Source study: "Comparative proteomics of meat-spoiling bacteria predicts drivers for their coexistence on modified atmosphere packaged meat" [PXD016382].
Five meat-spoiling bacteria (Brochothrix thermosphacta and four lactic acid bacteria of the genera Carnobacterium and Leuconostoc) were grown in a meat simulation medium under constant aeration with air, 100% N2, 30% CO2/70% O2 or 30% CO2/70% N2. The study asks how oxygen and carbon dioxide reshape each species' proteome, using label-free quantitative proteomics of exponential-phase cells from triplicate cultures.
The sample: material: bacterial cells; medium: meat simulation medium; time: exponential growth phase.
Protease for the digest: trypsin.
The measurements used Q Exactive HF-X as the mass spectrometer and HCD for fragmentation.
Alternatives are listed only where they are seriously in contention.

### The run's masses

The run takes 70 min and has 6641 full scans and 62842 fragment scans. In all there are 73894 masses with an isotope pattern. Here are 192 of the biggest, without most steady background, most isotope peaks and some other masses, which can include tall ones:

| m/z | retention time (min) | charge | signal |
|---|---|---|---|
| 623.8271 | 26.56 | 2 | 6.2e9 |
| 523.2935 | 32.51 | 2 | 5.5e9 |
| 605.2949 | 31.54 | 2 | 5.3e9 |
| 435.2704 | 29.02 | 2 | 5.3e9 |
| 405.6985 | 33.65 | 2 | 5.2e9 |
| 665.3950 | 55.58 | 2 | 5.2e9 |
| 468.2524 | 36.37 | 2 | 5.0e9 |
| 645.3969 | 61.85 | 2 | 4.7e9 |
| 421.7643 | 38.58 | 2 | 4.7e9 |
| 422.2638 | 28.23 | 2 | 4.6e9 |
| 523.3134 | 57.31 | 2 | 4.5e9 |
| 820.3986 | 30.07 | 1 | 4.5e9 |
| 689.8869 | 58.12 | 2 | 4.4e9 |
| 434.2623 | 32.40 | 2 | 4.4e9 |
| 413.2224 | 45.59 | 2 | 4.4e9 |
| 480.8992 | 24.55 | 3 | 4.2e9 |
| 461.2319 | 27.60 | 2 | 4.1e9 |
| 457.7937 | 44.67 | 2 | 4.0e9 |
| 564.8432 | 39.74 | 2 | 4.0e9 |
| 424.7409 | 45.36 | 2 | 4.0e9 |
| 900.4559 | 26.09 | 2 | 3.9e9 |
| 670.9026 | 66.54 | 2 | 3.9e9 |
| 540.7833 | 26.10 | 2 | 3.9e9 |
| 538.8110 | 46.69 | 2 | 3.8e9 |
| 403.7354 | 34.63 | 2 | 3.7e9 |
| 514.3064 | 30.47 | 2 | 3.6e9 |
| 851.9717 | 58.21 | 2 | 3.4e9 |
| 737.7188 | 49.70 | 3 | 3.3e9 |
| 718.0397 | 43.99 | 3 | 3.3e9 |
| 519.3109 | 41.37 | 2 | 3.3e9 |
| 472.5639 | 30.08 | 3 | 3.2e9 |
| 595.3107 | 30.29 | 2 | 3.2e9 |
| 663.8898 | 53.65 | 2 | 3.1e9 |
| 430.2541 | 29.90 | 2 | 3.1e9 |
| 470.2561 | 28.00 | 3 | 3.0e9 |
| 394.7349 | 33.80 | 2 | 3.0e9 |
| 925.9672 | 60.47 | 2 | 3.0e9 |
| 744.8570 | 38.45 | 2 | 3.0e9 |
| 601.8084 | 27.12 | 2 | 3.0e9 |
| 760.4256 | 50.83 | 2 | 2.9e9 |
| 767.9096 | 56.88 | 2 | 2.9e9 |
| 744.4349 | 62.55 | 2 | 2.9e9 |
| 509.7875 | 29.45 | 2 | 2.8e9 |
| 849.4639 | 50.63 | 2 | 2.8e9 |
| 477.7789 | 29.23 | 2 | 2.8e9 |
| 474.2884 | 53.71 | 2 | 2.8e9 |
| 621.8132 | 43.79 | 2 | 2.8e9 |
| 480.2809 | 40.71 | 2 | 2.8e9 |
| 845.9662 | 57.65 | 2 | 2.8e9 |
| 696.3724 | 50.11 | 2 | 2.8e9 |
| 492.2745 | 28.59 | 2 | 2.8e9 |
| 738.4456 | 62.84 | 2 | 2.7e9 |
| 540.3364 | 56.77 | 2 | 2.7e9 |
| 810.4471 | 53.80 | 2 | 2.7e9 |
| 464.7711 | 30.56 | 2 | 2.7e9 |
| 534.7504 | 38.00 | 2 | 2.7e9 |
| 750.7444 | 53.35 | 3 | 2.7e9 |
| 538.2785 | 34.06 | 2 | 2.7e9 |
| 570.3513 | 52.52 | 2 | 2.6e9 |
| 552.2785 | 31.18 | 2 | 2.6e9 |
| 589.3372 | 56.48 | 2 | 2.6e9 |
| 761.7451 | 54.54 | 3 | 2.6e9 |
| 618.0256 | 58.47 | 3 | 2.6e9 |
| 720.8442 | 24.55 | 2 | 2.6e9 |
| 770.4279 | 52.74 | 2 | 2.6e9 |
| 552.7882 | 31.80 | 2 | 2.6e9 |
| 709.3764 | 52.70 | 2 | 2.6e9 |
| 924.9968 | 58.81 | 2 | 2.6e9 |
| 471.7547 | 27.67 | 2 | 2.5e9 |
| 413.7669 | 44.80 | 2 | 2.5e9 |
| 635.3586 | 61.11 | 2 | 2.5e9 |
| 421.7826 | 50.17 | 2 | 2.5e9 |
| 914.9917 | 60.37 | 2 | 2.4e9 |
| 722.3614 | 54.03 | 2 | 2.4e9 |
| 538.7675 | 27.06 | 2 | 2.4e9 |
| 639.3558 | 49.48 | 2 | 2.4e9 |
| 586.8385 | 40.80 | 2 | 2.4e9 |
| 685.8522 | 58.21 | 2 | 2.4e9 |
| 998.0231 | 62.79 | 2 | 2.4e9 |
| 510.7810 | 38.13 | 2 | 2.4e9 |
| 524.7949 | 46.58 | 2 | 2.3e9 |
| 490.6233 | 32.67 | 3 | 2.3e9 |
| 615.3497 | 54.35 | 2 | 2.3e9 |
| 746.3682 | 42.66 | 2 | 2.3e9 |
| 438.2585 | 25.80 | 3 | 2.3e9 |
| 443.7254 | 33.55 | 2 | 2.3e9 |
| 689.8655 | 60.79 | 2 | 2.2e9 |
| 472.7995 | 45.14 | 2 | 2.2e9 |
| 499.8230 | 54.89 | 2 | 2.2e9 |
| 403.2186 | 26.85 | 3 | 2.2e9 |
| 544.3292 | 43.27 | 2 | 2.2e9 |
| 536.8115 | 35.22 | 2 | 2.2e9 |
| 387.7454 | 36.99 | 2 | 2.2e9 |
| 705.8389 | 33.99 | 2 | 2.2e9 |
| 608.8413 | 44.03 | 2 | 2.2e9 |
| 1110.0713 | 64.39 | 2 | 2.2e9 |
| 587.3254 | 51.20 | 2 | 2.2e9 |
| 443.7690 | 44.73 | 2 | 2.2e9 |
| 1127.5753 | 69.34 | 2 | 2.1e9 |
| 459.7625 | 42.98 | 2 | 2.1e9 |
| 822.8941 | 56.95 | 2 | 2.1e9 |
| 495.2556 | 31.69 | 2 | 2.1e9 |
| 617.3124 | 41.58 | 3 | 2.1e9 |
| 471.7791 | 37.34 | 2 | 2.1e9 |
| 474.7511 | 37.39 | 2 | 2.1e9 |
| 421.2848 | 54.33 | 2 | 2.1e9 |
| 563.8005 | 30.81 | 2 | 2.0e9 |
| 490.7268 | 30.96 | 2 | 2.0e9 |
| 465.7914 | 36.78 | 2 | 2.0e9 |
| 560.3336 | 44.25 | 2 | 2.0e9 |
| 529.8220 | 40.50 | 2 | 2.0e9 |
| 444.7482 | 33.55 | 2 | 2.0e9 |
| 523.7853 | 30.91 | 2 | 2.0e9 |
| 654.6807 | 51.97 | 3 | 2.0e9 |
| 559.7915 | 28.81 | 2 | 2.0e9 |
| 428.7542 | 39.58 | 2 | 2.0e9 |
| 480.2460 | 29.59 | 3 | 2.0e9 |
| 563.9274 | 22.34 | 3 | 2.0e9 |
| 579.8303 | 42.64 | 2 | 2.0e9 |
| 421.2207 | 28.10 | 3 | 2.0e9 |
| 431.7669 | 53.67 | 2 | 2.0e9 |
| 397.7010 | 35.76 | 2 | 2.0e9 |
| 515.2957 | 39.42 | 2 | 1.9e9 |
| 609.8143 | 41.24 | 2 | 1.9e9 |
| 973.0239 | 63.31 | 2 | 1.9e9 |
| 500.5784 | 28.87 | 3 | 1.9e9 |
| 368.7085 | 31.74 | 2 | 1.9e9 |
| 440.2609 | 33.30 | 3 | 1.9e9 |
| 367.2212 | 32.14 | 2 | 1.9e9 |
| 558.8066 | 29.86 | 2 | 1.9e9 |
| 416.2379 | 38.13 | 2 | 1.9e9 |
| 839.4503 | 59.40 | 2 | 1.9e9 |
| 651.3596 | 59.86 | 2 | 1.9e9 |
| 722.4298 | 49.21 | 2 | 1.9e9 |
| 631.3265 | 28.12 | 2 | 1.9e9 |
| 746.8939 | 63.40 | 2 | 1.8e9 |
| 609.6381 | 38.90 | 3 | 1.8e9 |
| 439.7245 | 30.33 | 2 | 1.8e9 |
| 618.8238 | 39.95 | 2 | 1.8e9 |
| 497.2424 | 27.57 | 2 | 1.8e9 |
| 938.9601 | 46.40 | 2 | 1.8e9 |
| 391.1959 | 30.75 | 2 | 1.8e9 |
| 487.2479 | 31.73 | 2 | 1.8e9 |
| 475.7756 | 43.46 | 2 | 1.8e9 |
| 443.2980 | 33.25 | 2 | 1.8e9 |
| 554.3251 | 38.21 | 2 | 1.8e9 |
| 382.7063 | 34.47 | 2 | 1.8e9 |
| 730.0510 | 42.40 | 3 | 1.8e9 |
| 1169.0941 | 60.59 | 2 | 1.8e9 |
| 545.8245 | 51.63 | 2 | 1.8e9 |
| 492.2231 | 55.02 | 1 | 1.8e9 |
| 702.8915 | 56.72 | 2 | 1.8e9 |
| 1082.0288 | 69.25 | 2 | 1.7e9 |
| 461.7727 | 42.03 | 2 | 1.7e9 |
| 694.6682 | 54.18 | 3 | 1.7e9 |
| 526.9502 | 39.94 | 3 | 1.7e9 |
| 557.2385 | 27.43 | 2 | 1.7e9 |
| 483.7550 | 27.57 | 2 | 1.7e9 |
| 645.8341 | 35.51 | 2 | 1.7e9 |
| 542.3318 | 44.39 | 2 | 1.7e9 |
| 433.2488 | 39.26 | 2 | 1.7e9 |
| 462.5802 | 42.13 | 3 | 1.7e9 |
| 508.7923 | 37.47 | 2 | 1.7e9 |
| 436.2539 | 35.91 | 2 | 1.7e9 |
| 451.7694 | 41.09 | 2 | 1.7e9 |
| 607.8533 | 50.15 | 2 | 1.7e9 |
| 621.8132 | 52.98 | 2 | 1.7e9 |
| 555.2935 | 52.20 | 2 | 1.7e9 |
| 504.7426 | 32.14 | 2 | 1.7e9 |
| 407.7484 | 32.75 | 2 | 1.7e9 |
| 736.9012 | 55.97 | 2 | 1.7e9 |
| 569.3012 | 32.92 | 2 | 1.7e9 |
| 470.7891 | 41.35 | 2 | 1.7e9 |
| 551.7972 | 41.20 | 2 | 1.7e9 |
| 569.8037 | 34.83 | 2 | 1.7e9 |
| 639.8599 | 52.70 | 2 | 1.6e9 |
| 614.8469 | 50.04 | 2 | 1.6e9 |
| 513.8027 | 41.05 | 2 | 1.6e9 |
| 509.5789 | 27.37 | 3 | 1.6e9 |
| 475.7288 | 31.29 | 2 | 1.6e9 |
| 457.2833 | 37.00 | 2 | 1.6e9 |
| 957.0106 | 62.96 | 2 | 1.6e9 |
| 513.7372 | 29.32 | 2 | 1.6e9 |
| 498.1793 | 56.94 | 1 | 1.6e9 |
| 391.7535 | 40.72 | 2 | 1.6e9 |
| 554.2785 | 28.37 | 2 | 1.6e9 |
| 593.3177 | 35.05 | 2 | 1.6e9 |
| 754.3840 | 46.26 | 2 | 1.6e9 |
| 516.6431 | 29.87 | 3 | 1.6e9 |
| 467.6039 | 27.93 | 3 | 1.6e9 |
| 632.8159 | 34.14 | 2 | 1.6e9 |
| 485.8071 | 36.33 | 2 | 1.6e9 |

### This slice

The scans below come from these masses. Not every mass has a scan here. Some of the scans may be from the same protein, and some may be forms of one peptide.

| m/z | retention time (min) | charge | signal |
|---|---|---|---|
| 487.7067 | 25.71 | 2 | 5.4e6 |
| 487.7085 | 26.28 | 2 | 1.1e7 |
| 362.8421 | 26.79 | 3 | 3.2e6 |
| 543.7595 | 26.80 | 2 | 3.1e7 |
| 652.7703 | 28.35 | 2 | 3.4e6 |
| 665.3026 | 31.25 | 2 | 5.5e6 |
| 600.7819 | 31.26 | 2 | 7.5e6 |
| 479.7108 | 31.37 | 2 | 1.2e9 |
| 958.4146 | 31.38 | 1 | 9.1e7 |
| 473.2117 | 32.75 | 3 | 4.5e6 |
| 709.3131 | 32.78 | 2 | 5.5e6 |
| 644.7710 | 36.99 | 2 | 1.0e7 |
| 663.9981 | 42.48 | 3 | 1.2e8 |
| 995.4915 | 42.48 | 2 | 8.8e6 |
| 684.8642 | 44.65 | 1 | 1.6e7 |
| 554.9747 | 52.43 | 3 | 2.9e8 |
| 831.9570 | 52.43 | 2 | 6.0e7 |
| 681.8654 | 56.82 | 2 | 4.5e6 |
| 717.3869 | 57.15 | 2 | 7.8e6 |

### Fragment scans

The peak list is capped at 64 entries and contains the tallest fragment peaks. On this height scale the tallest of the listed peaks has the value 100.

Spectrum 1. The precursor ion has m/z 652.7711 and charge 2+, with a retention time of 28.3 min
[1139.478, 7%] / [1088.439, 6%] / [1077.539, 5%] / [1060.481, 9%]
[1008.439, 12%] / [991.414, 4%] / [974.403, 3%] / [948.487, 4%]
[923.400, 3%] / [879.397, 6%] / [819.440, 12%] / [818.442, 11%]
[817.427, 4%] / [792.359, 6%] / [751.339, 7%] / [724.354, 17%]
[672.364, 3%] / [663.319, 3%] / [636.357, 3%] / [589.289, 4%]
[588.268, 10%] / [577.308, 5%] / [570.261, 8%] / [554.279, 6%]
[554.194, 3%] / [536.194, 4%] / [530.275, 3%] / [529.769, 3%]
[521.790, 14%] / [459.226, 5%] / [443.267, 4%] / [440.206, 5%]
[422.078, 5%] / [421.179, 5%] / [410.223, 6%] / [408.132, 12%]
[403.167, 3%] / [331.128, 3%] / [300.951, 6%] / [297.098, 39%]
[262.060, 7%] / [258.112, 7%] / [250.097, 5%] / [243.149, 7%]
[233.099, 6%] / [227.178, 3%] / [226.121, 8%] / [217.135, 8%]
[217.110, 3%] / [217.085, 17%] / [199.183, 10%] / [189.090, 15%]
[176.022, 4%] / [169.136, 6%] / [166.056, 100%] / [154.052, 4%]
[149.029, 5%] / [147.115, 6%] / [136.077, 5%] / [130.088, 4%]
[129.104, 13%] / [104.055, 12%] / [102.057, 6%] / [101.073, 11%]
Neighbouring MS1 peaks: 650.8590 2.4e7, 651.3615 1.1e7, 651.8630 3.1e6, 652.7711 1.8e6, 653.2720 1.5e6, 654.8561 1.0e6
Fragment annotation: 166.056 [y1 +M(ox)], 297.098 [y2 +M], 554.194 [y4 +QE], 974.403 [y7 +KEY], 1088.439 [y8 +N], 217.085 [b2 +SE], 331.128 [b3 +N], 459.226 [b4 +K], 588.268 [b5 +E], 751.339 [b6 +Y], 879.397 [b7 +Q], 440.206 [b7++], 1008.439 [b8 +E], 1139.478 [b9 +M], 233.099 [y2-CH4SO], 408.132 [y3-H2O], 536.194 [y4-H2O], 570.261 [b5-H2O], 991.414 [b8-NH3], 189.090 [a2], 243.149 [internal NK], 258.112 [internal QE], 403.167 [internal EYQ-H2O], 421.179 [internal EYQ], 101.073 [imm. Q], 102.057 [imm. E], 104.055 [imm. M], 136.077 [imm. Y]
Matches:
- SENKEYQEMM(ox), probability 99%
Source protein: Extracellular electron transfer flavoprotein PplA (pplA, A0AAW9K6Z1)

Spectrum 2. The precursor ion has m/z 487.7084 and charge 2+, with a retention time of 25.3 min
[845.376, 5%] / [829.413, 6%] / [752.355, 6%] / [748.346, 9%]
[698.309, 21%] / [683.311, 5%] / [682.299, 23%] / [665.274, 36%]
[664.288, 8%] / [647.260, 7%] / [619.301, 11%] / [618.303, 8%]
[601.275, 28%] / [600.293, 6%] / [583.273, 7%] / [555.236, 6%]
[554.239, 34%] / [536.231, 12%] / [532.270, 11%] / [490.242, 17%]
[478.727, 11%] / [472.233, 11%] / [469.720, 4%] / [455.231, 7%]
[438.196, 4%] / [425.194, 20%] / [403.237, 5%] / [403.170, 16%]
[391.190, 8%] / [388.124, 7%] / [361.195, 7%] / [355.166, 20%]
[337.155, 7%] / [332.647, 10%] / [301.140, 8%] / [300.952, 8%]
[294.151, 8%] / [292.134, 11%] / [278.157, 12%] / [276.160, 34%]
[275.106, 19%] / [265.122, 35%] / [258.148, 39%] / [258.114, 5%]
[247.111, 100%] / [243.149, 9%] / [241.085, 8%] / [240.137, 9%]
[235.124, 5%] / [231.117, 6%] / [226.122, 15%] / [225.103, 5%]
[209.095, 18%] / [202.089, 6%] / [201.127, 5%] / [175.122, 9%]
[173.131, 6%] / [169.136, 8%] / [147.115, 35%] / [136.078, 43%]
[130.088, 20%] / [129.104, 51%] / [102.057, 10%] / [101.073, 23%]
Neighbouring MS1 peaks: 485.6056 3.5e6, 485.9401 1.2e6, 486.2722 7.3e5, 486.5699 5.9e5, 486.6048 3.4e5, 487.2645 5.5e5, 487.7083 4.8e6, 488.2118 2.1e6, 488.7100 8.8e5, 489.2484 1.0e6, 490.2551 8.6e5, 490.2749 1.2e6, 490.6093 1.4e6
Fragment annotation: 147.115 [y1 +K], 278.157 [y2 +M], 425.194 [y3 +M(ox)], 554.239 [y4 +E], 682.299 [y5 +Q], 129.104 [y1-H2O], 130.088 [y1-NH3], 361.195 [y3-CH4SO], 490.242 [y4-CH4SO], 536.231 [y4-H2O], 618.303 [y5-CH4SO], 664.288 [y5-H2O], 665.274 [y5-NH3], 332.647 [y5-H2O++], 275.106 [b2-H2O], 403.170 [b3-H2O], 102.057 [a1], 265.122 [a2], 101.073 [imm. Q], 136.078 [imm. Y]
Matches:
- EYQEM(ox)MK, probability 70%
- EYQEMM(ox)K, probability 30%
Too few site-determining ions to place the modification firmly.
Source protein: Extracellular electron transfer flavoprotein PplA (pplA, A0AAW9K6Z1)

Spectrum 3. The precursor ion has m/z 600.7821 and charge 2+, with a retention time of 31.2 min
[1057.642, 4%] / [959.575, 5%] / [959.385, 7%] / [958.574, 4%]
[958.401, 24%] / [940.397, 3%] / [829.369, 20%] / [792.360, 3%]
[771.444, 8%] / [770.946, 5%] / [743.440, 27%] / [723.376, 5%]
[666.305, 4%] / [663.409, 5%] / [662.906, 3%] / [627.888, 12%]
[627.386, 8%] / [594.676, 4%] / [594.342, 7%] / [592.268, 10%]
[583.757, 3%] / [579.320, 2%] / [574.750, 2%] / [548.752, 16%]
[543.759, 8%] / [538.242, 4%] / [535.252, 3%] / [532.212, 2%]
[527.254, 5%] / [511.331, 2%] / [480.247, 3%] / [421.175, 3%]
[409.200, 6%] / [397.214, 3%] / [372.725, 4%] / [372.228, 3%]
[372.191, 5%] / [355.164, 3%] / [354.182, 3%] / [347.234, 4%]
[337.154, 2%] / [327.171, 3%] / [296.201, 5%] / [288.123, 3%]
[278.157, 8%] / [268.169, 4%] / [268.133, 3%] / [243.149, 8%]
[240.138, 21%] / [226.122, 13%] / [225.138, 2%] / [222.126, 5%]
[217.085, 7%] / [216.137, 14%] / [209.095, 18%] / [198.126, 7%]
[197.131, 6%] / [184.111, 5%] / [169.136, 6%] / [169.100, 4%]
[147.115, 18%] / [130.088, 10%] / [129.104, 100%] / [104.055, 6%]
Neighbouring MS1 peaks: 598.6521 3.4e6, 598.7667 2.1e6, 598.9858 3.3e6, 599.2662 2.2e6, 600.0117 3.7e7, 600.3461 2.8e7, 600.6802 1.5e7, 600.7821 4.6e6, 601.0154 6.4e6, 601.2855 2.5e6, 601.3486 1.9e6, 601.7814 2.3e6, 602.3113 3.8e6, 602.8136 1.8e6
Fragment annotation: 147.115 [y1 +K], 278.157 [y2 +M], 409.200 [y3 +M], 538.242 [y4 +E], 666.305 [y5 +Q], 829.369 [y6 +Y], 543.759 [y8++ +KE], 243.149 [b2 +NK], 372.191 [b3 +E], 268.133 [b4++ +Y], 792.360 [b6 +QE], 129.104 [y1-H2O], 130.088 [y1-NH3], 940.397 [y7-H2O], 225.138 [b2-H2O], 226.122 [b2-NH3], 354.182 [b3-H2O], 355.164 [b3-NH3], 592.268 [parent-NH3++], 421.175 [internal EYQ], 104.055 [imm. M]
Matches:
- NKEYQEMMK, probability 99%
Source protein: Extracellular electron transfer flavoprotein PplA (pplA, A0AAW9K6Z1)

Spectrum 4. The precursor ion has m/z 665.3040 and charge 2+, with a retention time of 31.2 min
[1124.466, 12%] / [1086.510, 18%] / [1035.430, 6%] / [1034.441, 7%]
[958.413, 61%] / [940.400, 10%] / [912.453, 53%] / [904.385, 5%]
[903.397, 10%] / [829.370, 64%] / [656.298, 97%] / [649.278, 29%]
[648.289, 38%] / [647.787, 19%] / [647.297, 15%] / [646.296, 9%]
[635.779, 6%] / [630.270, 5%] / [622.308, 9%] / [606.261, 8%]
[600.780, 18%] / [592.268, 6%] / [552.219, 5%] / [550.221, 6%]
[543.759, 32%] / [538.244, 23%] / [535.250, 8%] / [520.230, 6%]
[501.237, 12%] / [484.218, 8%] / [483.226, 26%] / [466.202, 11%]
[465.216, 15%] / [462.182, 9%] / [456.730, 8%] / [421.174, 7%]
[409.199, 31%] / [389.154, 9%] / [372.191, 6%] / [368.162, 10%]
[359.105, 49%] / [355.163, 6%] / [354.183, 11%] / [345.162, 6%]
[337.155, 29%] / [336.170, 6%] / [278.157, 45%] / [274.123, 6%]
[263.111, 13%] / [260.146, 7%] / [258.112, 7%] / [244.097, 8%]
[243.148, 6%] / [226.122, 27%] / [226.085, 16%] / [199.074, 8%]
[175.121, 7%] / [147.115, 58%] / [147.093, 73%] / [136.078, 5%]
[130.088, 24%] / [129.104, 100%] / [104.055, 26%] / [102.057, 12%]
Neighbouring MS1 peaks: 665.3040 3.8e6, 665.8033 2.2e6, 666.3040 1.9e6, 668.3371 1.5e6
Against scan 3, the neutral mass is about 129.04 Da heavier. The two peak together, so the shorter may have broken off the longer in the ion source. Shared peaks include scan 3's y1, y2, y3, y4, y6 and y8++. Moved by the same mass: that scan's b2 to 372.191 (b3 here), b3 to 501.237 (b4 here).
Fragment annotation: 147.115 [y1 +K], 278.157 [y2 +M], 409.199 [y3 +M], 538.244 [y4 +E], 829.370 [y6 +YQ], 958.413 [y7 +E], 1086.510 [y8 +K], 543.759 [y8++], 600.780 [y9++ +N], 244.097 [b2 +EN], 372.191 [b3 +K], 501.237 [b4 +E], 129.104 [y1-H2O], 130.088 [y1-NH3], 260.146 [y2-H2O], 520.230 [y4-H2O], 648.289 [y5-H2O], 649.278 [y5-NH3], 940.400 [y7-H2O], 535.250 [y8-NH3++], 592.268 [y9-NH3++], 226.085 [b2-H2O], 354.183 [b3-H2O], 355.163 [b3-NH3], 483.226 [b4-H2O], 646.296 [b5-H2O], 903.397 [b7-H2O], 904.385 [b7-NH3], 1034.441 [b8-H2O], 1035.430 [b8-NH3], 102.057 [a1], 656.298 [parent-H2O++], 243.148 [internal NK], 258.112 [internal QE], 389.154 [internal QEM], 421.174 [internal EYQ], 550.221 [internal EYQE], 552.219 [internal YQEM], 104.055 [imm. M], 136.078 [imm. Y]
Matches:
- ENKEYQEMMK, probability 99%
Source protein: Extracellular electron transfer flavoprotein PplA (pplA, A0AAW9K6Z1)

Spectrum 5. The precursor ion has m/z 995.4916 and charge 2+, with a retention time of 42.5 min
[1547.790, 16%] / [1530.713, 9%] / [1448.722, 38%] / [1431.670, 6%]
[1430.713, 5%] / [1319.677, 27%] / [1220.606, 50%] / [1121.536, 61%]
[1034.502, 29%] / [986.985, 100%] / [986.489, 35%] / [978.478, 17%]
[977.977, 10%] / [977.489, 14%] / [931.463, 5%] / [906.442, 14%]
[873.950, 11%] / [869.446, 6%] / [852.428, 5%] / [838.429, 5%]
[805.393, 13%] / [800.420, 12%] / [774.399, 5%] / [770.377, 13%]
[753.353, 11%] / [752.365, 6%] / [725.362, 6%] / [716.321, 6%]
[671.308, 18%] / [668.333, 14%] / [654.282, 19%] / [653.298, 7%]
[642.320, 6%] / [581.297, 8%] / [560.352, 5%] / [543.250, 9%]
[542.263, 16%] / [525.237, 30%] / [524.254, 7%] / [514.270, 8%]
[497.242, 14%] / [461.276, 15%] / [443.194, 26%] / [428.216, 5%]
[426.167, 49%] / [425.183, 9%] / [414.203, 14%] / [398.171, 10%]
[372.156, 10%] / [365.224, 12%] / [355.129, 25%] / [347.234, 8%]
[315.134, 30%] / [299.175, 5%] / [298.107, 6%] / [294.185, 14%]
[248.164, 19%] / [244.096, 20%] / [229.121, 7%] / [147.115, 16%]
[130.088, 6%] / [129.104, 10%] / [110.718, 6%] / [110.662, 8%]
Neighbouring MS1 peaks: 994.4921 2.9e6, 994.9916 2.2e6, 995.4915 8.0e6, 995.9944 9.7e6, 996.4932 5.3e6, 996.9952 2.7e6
Fragment annotation: 147.115 [y1 +K], 294.185 [y2 +F], 365.224 [y3 +A], 581.297 [y5 +SE], 668.333 [y6 +S], 805.393 [y7 +H], 906.442 [y8 +T], 977.489 [y9 +A], 1034.502 [y10 +G], 1121.536 [y11 +S], 1220.606 [y12 +V], 1319.677 [y13 +V], 1448.722 [y14 +E], 1547.790 [y15 +V], 774.399 [y15++], 838.429 [y17++ +GA], 873.950 [y18++ +A], 931.463 [y19++ +D], 244.096 [b2 +QD], 315.134 [b3 +A], 372.156 [b4 +G], 443.194 [b5 +A], 542.263 [b6 +V], 671.308 [b7 +E], 770.377 [b8 +V], 869.446 [b9 +V], 129.104 [y1-H2O], 130.088 [y1-NH3], 1430.713 [y14-H2O], 298.107 [b3-NH3], 355.129 [b4-NH3], 425.183 [b5-H2O], 426.167 [b5-NH3], 524.254 [b6-H2O], 525.237 [b6-NH3], 653.298 [b7-H2O], 654.282 [b7-NH3], 752.365 [b8-H2O], 753.353 [b8-NH3], 852.428 [b9-NH3], 514.270 [a6], 986.489 [parent-H2O++], 986.985 [parent-NH3++], 229.121 [internal VE], 299.175 [internal AGAV]
Matches:
- QDAGAVEVVSGATHSSEAFK, probability 99%
Source protein: Extracellular electron transfer flavoprotein PplA (pplA, A0AAW9K6Z1)

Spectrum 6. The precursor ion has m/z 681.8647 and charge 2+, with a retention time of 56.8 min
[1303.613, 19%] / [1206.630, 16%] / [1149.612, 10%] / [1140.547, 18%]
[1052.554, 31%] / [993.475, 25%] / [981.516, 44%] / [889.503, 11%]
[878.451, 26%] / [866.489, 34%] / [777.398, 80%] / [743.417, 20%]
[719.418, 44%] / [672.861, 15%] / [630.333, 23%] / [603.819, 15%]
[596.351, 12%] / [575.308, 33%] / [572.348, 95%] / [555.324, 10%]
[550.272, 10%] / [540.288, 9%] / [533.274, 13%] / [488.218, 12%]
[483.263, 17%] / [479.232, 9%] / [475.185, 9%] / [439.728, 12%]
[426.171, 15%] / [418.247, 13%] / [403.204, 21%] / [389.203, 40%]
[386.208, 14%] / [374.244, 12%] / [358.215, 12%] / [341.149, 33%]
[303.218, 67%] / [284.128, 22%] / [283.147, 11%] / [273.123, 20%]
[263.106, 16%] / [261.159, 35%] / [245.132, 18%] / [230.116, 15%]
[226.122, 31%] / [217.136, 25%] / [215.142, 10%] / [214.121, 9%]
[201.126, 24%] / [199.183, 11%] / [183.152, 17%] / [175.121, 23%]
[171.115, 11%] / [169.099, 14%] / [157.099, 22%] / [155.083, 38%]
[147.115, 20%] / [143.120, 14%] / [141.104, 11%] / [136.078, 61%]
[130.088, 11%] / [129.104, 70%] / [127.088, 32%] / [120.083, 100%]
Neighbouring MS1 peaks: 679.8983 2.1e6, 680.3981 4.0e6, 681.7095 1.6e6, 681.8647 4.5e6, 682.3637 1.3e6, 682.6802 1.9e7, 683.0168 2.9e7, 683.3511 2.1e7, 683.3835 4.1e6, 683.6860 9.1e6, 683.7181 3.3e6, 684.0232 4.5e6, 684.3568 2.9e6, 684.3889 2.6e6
Fragment annotation: 147.115 [y1 +K], 261.159 [y2 +N], 374.244 [y3 +L], 572.348 [y5 +PT], 719.418 [y6 +F], 866.489 [y7 +F], 981.516 [y8 +D], 1052.554 [y9 +A], 1149.612 [y10 +P], 575.308 [y10++], 1206.630 [y11 +G], 603.819 [y11++], 157.099 [b2 +GV], 214.121 [b3 +G], 130.088 [y1-NH3], 555.324 [y5-NH3], 479.232 [b6-H2O], 129.104 [a2], 672.861 [parent-H2O++], 127.088 [internal GP-CO], 141.104 [internal PA-CO], 155.083 [internal GP], 169.099 [internal PA], 215.142 [internal TL], 217.136 [internal FP-CO], 226.122 [internal GPA], 245.132 [internal FP], 263.106 [internal DF], 284.128 [internal PAD], 341.149 [internal GPAD], 120.083 [imm. F]
Matches:
- GVGPADFFPTLNK, probability 99%
Source protein: Extracellular electron transfer flavoprotein PplA (pplA, A0AAW9K6Z1)

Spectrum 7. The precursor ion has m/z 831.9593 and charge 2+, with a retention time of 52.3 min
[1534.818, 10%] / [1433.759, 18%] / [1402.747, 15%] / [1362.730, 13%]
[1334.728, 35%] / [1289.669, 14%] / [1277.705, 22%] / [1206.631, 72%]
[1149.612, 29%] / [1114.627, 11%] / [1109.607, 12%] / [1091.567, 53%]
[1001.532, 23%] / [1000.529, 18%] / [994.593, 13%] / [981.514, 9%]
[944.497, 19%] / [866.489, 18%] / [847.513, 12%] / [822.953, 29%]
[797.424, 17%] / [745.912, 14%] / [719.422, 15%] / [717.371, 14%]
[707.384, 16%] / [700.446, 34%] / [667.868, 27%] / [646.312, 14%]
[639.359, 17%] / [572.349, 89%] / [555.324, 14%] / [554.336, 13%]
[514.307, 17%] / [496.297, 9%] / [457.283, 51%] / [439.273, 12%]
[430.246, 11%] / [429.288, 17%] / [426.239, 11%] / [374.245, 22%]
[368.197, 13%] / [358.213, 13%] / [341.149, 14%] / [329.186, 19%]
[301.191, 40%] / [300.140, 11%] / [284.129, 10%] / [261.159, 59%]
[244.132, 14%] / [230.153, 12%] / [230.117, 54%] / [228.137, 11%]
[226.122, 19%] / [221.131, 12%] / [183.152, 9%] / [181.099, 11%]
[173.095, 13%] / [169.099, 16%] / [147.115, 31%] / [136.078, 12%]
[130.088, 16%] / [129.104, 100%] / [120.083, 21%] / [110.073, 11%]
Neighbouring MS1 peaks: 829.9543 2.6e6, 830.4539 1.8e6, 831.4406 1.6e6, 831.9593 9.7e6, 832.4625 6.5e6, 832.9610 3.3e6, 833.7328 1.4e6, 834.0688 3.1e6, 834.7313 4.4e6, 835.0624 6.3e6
Relative to scan 6, this peptide measures about 300.19 Da heavier. Recurring here: scan 6's y2, y3, y5, y6, y7, y8, y10 and y11. Moved by the same mass: scan 6's b2 to 457.283 (b5 here), b3 to 514.307 (b6 here).
Fragment annotation: 147.115 [y1 +K], 261.159 [y2 +N], 374.245 [y3 +L], 572.349 [y5 +PT], 719.422 [y6 +F], 866.489 [y7 +F], 981.514 [y8 +D], 1149.612 [y10 +PA], 1206.631 [y11 +G], 1362.730 [y13 +GV], 1433.759 [y14 +A], 1534.818 [y15 +T], 230.153 [b2 +KT], 301.191 [b3 +A], 358.213 [b4 +G], 457.283 [b5 +V], 514.307 [b6 +G], 797.424 [b9 +PAD], 944.497 [b10 +F], 1091.567 [b11 +F], 1289.669 [b13 +PT], 1402.747 [b14 +L], 129.104 [y1-H2O], 130.088 [y1-NH3], 244.132 [y2-NH3], 554.336 [y5-H2O], 555.324 [y5-NH3], 439.273 [b5-H2O], 496.297 [b6-H2O], 429.288 [a5], 822.953 [parent-H2O++], 169.099 [internal PA], 173.095 [internal TA], 226.122 [internal GPA], 228.137 [internal LN], 230.117 [internal TAG], 284.129 [internal PAD], 329.186 [internal TLN], 341.149 [internal GPAD], 426.239 [internal PTLN], 120.083 [imm. F]
Matches:
- KTAGVGPADFFPTLNK, probability 99%
Source protein: Extracellular electron transfer flavoprotein PplA (pplA, A0AAW9K6Z1)

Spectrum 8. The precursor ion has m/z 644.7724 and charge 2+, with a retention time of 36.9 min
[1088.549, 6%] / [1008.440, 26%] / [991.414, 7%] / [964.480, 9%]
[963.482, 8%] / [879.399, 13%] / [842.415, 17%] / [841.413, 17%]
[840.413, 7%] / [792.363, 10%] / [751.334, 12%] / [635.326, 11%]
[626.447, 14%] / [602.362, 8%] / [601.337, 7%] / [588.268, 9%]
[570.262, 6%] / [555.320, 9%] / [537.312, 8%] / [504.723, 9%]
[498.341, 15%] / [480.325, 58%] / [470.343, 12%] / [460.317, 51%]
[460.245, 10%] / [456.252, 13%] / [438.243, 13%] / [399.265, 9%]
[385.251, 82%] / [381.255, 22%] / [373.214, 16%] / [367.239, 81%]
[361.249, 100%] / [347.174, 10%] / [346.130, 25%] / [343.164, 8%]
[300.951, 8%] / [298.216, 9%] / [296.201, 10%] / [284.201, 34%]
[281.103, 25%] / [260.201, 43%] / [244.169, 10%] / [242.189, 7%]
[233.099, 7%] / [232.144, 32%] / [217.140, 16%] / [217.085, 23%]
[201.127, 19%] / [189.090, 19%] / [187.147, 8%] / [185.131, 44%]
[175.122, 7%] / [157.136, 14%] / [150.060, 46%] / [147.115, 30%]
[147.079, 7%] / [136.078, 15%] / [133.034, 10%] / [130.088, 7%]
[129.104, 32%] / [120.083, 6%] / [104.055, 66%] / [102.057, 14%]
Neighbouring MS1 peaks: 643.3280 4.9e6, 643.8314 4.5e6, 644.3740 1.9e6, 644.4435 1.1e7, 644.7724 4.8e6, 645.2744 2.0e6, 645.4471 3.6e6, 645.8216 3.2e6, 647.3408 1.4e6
Against scan 1, this peptide measures about 16.00 Da lighter. Recurring here: that scan's b2, b5, b6, b7 and b8. Moved by the same mass: that scan's y1 to 150.060, y2 to 281.103.
Fragment annotation: 150.060 [y1 +M], 281.103 [y2 +M], 217.085 [b2 +SE], 588.268 [b5 +NKE], 751.334 [b6 +Y], 879.399 [b7 +Q], 1008.440 [b8 +E], 504.723 [b8++], 570.262 [b5-H2O], 991.414 [b8-NH3], 189.090 [a2], 102.057 [imm. E], 104.055 [imm. M], 136.078 [imm. Y]
Matches:
- SENKEYQEMM, probability 99%
Source protein: Extracellular electron transfer flavoprotein PplA (pplA, A0AAW9K6Z1)

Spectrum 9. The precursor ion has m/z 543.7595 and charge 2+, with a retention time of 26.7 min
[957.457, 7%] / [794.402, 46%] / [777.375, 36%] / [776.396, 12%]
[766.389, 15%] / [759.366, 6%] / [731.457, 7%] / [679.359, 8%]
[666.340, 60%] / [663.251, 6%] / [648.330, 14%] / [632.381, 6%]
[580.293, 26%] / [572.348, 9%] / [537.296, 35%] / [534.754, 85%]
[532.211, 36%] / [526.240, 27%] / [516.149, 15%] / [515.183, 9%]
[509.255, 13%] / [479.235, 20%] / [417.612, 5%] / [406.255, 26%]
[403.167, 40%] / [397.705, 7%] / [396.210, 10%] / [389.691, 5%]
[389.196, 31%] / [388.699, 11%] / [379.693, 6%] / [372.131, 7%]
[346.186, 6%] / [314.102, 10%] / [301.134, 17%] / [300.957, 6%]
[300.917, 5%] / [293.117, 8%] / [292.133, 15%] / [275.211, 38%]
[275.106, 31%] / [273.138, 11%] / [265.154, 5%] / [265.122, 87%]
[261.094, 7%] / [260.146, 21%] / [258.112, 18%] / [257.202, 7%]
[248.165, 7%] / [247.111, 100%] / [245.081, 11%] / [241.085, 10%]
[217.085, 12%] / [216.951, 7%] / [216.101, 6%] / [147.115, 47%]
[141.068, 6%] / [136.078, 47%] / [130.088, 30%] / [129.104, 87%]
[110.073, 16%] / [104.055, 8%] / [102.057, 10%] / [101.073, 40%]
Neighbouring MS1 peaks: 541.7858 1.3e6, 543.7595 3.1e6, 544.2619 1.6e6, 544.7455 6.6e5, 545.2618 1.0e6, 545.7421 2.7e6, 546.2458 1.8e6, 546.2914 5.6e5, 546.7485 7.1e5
Fragment annotation: 147.115 [y1 +K], 275.211 [y2 +K], 406.255 [y3 +M], 537.296 [y4 +M], 666.340 [y5 +E], 794.402 [y6 +Q], 397.705 [y6++], 957.457 [y7 +Y], 479.235 [y7++], 293.117 [b2 +EY], 129.104 [y1-H2O], 130.088 [y1-NH3], 257.202 [y2-H2O], 648.330 [y5-H2O], 776.396 [y6-H2O], 777.375 [y6-NH3], 388.699 [y6-H2O++], 275.106 [b2-H2O], 403.167 [b3-H2O], 532.211 [b4-H2O], 663.251 [b5-H2O], 102.057 [a1], 265.122 [a2], 534.754 [parent-H2O++], 258.112 [internal QE], 260.146 [internal MK], 261.094 [internal EM], 292.133 [internal YQ], 101.073 [imm. Q], 104.055 [imm. M], 136.078 [imm. Y]
Matches:
- EYQEMMKK, probability 99%
Source protein: Extracellular electron transfer flavoprotein PplA (pplA, A0AAW9K6Z1)

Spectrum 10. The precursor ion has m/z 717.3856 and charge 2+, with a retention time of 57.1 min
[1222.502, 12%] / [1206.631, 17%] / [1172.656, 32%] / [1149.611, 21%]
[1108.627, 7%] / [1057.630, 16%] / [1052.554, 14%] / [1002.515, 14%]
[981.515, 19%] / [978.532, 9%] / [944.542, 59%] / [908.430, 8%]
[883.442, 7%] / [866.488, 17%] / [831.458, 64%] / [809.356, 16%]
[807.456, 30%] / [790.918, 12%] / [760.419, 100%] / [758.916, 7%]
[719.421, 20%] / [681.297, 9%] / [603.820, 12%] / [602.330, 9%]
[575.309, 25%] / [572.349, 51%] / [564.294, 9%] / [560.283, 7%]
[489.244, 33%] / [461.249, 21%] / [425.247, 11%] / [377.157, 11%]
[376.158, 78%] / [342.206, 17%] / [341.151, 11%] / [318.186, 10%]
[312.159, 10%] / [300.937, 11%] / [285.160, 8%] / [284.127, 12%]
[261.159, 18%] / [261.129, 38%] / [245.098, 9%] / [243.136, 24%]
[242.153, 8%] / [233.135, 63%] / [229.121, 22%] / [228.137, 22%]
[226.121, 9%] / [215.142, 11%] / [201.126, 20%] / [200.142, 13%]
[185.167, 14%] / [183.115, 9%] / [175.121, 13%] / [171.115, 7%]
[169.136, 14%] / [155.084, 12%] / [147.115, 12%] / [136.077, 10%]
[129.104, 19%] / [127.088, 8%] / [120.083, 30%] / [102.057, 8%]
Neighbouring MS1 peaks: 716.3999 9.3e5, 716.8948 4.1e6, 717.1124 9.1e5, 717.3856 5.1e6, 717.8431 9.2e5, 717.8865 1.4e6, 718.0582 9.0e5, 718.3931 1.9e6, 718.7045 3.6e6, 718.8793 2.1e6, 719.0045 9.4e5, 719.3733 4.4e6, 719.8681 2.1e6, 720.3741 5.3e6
Relative to scan 6, the neutral mass is about 71.04 Da heavier. Recurring here: that scan's y6, y7, y8, y9, y10, y10++, y11 and y11++. Moved by the same mass: scan 6's b2 to 228.137 (b3 here), b3 to 285.160 (b4 here).
Fragment annotation: 147.115 [y1 +K], 261.159 [y2 +N], 572.349 [y5 +PTL], 719.421 [y6 +F], 866.488 [y7 +F], 981.515 [y8 +D], 1052.554 [y9 +A], 1149.611 [y10 +P], 575.309 [y10++], 1206.631 [y11 +G], 603.820 [y11++], 228.137 [b3 +AGV], 285.160 [b4 +G], 129.104 [y1-H2O], 200.142 [a3], 226.121 [internal GPA], 284.127 [internal PAD], 341.151 [internal GPAD], 120.083 [imm. F]
Matches:
- AGVGPADFFPTLNK, probability 99%
Source protein: Extracellular electron transfer flavoprotein PplA (pplA, A0AAW9K6Z1)

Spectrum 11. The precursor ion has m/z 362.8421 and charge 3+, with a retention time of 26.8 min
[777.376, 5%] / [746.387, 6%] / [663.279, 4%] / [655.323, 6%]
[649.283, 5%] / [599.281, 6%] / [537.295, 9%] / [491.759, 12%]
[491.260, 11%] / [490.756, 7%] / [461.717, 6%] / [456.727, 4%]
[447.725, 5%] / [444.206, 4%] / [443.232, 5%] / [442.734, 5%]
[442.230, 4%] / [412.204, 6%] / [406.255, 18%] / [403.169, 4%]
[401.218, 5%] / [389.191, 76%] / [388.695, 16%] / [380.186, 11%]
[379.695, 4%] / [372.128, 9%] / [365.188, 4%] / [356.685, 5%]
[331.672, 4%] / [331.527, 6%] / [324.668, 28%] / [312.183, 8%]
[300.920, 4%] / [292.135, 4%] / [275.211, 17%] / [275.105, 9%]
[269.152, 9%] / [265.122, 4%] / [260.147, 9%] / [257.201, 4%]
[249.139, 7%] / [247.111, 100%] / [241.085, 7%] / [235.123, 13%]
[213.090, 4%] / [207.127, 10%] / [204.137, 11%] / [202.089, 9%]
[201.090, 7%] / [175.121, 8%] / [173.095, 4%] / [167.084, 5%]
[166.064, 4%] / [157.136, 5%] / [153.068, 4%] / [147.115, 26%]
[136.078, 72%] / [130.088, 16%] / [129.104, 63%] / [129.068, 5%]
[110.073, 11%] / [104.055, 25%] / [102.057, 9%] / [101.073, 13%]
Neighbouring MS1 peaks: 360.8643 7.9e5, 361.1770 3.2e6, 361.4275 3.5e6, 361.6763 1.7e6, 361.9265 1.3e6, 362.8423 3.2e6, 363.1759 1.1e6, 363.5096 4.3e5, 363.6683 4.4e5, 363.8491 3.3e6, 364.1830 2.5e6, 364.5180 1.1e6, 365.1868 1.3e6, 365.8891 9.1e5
The same neutral mass as scan 9, at another charge and at about the same time. Recurring here: that scan's y1, y2, y3 and y4.
Fragment annotation: 147.115 [y1 +K], 275.211 [y2 +K], 406.255 [y3 +M], 537.295 [y4 +M], 269.152 [y4++], 129.104 [y1-H2O], 130.088 [y1-NH3], 257.201 [y2-H2O], 324.668 [y5-H2O++], 777.376 [y6-NH3], 388.695 [y6-H2O++], 389.191 [y6-NH3++], 275.105 [b2-H2O], 403.169 [b3-H2O], 102.057 [a1], 265.122 [a2], 260.147 [internal MK], 292.135 [internal YQ], 101.073 [imm. Q], 104.055 [imm. M], 136.078 [imm. Y]
Matches:
- EYQEMMKK, probability 99%
Source protein: Extracellular electron transfer flavoprotein PplA (pplA, A0AAW9K6Z1)

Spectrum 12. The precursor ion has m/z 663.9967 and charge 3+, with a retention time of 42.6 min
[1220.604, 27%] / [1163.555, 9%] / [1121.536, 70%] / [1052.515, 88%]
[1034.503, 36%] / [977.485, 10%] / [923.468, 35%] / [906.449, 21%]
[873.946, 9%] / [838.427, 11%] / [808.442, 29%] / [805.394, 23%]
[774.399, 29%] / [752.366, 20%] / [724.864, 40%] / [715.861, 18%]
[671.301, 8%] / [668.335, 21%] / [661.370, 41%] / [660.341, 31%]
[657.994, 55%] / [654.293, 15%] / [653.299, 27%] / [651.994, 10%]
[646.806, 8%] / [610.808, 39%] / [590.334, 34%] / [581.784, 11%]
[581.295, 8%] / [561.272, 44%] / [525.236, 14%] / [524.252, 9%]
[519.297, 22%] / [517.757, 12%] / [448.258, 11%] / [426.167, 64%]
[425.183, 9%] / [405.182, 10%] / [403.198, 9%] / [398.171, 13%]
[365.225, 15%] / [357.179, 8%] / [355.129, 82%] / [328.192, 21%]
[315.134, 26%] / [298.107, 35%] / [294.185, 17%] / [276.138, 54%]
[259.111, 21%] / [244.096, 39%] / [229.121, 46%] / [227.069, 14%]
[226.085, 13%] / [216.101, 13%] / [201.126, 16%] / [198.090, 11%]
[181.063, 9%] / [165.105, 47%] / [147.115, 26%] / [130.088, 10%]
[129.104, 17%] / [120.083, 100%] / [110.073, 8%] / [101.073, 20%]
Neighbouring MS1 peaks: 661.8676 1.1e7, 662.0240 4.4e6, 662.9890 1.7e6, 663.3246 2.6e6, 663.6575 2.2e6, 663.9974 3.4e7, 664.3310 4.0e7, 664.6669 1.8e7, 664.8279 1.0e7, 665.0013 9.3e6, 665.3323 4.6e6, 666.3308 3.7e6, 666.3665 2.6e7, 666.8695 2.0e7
Same neutral mass as scan 5, at another charge and at about the same time. Shared peaks include that scan's y8, y9, y10, y11, y12, y15++, y17++ and y18++.
Fragment annotation: 147.115 [y1 +K], 294.185 [y2 +F], 365.225 [y3 +A], 581.295 [y5 +SE], 668.335 [y6 +S], 805.394 [y7 +H], 403.198 [y7++], 906.449 [y8 +T], 977.485 [y9 +A], 1034.503 [y10 +G], 517.757 [y10++], 1121.536 [y11 +S], 561.272 [y11++], 1220.604 [y12 +V], 610.808 [y12++], 660.341 [y13++ +V], 724.864 [y14++ +E], 774.399 [y15++ +V], 838.427 [y17++ +GA], 873.946 [y18++ +A], 244.096 [b2 +QD], 315.134 [b3 +A], 671.301 [b7], 129.104 [y1-H2O], 130.088 [y1-NH3], 715.861 [y14-H2O++], 226.085 [b2-H2O], 227.069 [b2-NH3], 298.107 [b3-NH3], 355.129 [b4-NH3], 425.183 [b5-H2O], 426.167 [b5-NH3], 524.252 [b6-H2O], 525.236 [b6-NH3], 653.299 [b7-H2O], 752.366 [b8-H2O], 101.073 [a1], 216.101 [a2], 657.994 [parent-H2O+++], 201.126 [internal VE-CO], 229.121 [internal VE], 328.192 [internal VEV], 357.179 [internal GAVE], 110.073 [imm. H], 120.083 [imm. F]
Matches:
- QDAGAVEVVSGATHSSEAFK, probability 99%
Source protein: Extracellular electron transfer flavoprotein PplA (pplA, A0AAW9K6Z1)
Further peaks fit a co-eluting peptide: FQEDFAAAATTR (2+), giving 276.138 [b2], 405.182 [b3], 448.258 [y4], 519.297 [y5], 590.334 [y6], 661.370 [y7], 808.442 [y8], 923.468 [y9], 1052.515 [y10]

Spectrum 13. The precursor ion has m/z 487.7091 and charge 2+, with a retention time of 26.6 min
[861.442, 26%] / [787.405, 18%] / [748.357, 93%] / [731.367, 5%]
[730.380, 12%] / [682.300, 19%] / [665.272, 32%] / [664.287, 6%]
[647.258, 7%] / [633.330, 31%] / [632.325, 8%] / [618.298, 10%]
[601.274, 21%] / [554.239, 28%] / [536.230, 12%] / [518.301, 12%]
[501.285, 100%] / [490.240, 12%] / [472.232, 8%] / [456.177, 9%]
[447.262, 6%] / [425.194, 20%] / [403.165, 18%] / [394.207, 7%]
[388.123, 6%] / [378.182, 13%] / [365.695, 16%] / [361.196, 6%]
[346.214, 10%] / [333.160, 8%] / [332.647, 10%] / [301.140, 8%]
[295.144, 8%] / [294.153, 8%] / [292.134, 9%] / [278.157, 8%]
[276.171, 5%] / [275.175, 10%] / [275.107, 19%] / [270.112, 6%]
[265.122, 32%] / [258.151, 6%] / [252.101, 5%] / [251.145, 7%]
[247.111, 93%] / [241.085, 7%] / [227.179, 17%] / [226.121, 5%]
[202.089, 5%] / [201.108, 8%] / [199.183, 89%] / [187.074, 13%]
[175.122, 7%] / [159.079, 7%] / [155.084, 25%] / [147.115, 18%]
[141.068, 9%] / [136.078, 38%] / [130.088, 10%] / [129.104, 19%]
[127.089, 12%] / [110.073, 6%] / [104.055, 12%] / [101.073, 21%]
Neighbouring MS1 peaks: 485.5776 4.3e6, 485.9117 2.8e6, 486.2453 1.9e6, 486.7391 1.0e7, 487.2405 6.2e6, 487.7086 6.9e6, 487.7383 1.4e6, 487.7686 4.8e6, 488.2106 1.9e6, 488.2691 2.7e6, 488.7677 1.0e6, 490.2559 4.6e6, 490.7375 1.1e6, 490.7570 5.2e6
Against scan 9, this peptide measures about 112.10 Da lighter. Shared peaks include scan 9's y1. Moved by the same mass: scan 9's y3 to 294.153 (y2 here), y4 to 425.194 (y3 here), y5 to 554.239 (y4 here), y6 to 682.300 (y5 here).
Fragment annotation: 147.115 [y1 +K], 294.153 [y2 +M(ox)], 425.194 [y3 +M], 554.239 [y4 +E], 682.300 [y5 +Q], 129.104 [y1-H2O], 130.088 [y1-NH3], 361.196 [y3-CH4SO], 490.240 [y4-CH4SO], 536.230 [y4-H2O], 618.298 [y5-CH4SO], 664.287 [y5-H2O], 665.272 [y5-NH3], 332.647 [y5-H2O++], 275.107 [b2-H2O], 403.165 [b3-H2O], 265.122 [a2], 101.073 [imm. Q], 104.055 [imm. M], 136.078 [imm. Y]
Matches:
- EYQEMM(ox)K, probability 60%
- EYQEM(ox)MK, probability 40%
Too few site-determining ions to place the modification firmly.
Source protein: Extracellular electron transfer flavoprotein PplA (pplA, A0AAW9K6Z1)

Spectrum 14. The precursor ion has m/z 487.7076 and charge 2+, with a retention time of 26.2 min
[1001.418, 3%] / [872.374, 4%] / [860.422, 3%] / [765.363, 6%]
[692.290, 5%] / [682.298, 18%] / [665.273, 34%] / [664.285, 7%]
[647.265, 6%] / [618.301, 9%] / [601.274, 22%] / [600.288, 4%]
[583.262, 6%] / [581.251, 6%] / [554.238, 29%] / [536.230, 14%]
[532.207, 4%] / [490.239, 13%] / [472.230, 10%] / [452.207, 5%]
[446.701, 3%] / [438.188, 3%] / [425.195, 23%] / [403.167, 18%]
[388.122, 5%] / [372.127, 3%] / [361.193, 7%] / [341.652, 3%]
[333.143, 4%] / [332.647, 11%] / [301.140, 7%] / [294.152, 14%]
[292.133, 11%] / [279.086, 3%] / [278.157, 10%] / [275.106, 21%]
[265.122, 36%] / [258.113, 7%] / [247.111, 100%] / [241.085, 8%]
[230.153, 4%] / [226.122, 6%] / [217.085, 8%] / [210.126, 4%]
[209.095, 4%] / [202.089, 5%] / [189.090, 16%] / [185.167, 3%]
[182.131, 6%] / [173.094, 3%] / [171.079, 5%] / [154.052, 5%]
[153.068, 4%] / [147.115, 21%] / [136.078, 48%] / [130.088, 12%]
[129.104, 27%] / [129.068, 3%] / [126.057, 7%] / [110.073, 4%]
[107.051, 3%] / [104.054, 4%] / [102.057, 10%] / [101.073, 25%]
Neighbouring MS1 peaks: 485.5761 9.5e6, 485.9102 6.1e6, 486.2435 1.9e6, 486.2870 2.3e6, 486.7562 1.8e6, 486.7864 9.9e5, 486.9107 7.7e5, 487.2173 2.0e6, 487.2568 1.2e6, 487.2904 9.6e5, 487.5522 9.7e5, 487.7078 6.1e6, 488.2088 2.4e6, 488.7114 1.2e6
Relative to scan 9, this peptide measures about 112.10 Da lighter. The peaks in common include that scan's y1. Shifted by that mass, divided by the ion's charge: that scan's y3 to 294.152 (y2 here), y4 to 425.195 (y3 here), y5 to 554.238 (y4 here), y6 to 682.298 (y5 here), y6++ to 341.652 (y5++ here).
Fragment annotation: 147.115 [y1 +K], 294.152 [y2 +M(ox)], 425.195 [y3 +M], 554.238 [y4 +E], 682.298 [y5 +Q], 341.652 [y5++], 129.104 [y1-H2O], 130.088 [y1-NH3], 230.153 [y2-CH4SO], 361.193 [y3-CH4SO], 490.239 [y4-CH4SO], 536.230 [y4-H2O], 618.301 [y5-CH4SO], 664.285 [y5-H2O], 665.273 [y5-NH3], 332.647 [y5-H2O++], 333.143 [y5-NH3++], 275.106 [b2-H2O], 403.167 [b3-H2O], 532.207 [b4-H2O], 102.057 [a1], 265.122 [a2], 258.113 [internal QE], 279.086 [internal MM(ox)], 292.133 [internal YQ], 101.073 [imm. Q], 104.054 [imm. M], 136.078 [imm. Y]
Matches:
- EYQEMM(ox)K, probability 70%
- EYQEM(ox)MK, probability 25%
Too few site-determining ions to place the modification firmly.
Source protein: Extracellular electron transfer flavoprotein PplA (pplA, A0AAW9K6Z1)

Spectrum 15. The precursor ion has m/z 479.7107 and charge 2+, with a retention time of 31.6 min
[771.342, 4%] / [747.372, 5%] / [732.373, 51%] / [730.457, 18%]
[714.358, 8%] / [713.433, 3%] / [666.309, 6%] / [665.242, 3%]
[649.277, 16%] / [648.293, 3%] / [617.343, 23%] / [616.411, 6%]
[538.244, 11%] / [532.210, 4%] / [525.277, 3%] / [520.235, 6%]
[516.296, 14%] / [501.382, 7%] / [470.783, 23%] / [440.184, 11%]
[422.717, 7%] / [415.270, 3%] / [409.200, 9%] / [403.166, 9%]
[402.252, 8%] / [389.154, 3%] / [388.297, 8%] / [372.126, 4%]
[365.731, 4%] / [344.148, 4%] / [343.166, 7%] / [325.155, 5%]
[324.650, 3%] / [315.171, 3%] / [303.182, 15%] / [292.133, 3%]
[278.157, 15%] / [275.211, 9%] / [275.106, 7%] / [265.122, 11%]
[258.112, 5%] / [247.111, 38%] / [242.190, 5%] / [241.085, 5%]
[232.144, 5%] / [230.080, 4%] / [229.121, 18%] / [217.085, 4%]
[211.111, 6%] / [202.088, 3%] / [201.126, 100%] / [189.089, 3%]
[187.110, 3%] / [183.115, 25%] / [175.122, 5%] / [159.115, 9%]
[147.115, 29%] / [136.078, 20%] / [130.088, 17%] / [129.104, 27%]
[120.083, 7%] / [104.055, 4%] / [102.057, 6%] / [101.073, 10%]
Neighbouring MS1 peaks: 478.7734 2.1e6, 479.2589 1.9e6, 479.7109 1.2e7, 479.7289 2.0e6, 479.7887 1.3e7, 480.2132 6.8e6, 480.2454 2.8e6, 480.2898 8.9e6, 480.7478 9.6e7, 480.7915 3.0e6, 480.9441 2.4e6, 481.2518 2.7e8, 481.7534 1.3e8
Against scan 9, the neutral mass is about 128.10 Da lighter. Shared peaks include that scan's y1. Moved by the same mass: scan 9's y3 to 278.157 (y2 here), y4 to 409.200 (y3 here), y5 to 538.244 (y4 here).
Fragment annotation: 147.115 [y1 +K], 278.157 [y2 +M], 409.200 [y3 +M], 538.244 [y4 +E], 130.088 [y1-NH3], 520.235 [y4-H2O], 648.293 [y5-H2O], 649.277 [y5-NH3], 324.650 [y5-H2O++], 275.106 [b2-H2O], 403.166 [b3-H2O], 532.210 [b4-H2O], 102.057 [a1], 265.122 [a2], 104.055 [imm. M], 136.078 [imm. Y]
Matches:
- EYQEMMK, probability 95%
Source protein: Extracellular electron transfer flavoprotein PplA (pplA, A0AAW9K6Z1)

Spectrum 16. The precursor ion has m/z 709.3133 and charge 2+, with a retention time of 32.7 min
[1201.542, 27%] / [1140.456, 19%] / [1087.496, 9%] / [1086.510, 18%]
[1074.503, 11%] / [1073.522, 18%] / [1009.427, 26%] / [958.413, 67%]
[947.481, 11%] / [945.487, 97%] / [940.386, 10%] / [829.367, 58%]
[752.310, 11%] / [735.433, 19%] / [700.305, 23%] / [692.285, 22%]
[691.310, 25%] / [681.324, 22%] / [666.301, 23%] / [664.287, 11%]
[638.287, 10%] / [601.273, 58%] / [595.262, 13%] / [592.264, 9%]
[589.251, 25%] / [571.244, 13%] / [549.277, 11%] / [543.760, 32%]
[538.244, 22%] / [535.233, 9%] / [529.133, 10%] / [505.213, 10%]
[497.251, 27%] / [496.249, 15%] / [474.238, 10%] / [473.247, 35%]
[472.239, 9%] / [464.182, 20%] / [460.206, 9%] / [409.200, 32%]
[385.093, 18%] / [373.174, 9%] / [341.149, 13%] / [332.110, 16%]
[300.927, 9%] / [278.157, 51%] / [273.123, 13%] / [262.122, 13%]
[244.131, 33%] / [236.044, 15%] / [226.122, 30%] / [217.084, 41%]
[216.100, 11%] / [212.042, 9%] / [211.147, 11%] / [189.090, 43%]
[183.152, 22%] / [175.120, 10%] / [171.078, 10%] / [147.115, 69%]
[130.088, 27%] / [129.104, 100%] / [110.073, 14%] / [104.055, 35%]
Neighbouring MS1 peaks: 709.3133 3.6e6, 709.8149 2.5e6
Against scan 4, this peptide measures about 88.02 Da heavier. The peaks in common include that scan's y1, y2, y3, y4, y6, y7, y8 and y8++. Moved by the same mass: scan 4's b2 to 332.110 (b3 here), b3 to 460.206 (b4 here), b4 to 589.251 (b5 here).
Fragment annotation: 147.115 [y1 +K], 278.157 [y2 +M], 409.200 [y3 +M], 538.244 [y4 +E], 666.301 [y5 +Q], 829.367 [y6 +Y], 958.413 [y7 +E], 1086.510 [y8 +K], 543.760 [y8++], 1201.542 [y9 +N(deam)], 601.273 [y9++], 217.084 [b2 +SE], 332.110 [b3 +N(deam)], 460.206 [b4 +K], 589.251 [b5 +E], 752.310 [b6 +Y], 1009.427 [b8 +QE], 505.213 [b8++], 1140.456 [b9 +M], 129.104 [y1-H2O], 130.088 [y1-NH3], 940.386 [y7-H2O], 592.264 [y9-H2O++], 571.244 [b5-H2O], 189.090 [a2], 700.305 [parent-H2O++], 244.131 [internal N(deam)K], 373.174 [internal EN(deam)K], 549.277 [internal KEYQ], 104.055 [imm. M]
Matches:
- SEN(deam)KEYQEMMK, probability 99%
Source protein: Extracellular electron transfer flavoprotein PplA (pplA, A0AAW9K6Z1)

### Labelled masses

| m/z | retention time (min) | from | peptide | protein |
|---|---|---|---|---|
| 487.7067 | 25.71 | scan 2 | EYQEM(ox)MK (site uncertain) | pplA |
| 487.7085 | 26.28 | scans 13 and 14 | EYQEMM(ox)K (site uncertain) | pplA |
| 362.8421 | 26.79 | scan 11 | EYQEMMKK | pplA |
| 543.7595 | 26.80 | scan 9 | EYQEMMKK | pplA |
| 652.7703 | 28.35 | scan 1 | SENKEYQEMM(ox) | pplA |
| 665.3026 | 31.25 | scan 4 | ENKEYQEMMK | pplA |
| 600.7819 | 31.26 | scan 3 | NKEYQEMMK | pplA |
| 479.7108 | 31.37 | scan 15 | EYQEMMK | pplA |
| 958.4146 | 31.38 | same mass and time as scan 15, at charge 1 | EYQEMMK | pplA |
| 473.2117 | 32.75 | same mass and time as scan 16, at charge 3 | SEN(deam)KEYQEMMK | pplA |
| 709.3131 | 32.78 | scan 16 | SEN(deam)KEYQEMMK | pplA |
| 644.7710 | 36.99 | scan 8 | SENKEYQEMM | pplA |
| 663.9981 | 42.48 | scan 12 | QDAGAVEVVSGATHSSEAFK | pplA |
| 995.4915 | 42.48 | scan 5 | QDAGAVEVVSGATHSSEAFK | pplA |
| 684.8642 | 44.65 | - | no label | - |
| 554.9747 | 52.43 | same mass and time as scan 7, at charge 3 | KTAGVGPADFFPTLNK | pplA |
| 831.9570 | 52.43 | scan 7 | KTAGVGPADFFPTLNK | pplA |
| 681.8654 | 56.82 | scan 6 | GVGPADFFPTLNK | pplA |
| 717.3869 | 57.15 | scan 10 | AGVGPADFFPTLNK | pplA |

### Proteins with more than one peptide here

- Scans 1, 2, 3, 4, 5, 6, 7, 8, 9, 10, 11, 12, 13, 14, 15 and 16: 10 peptides of Extracellular electron transfer flavoprotein PplA (pplA, A0AAW9K6Z1). These scans cover residues 232-258 and 264-283 of its 312 residues.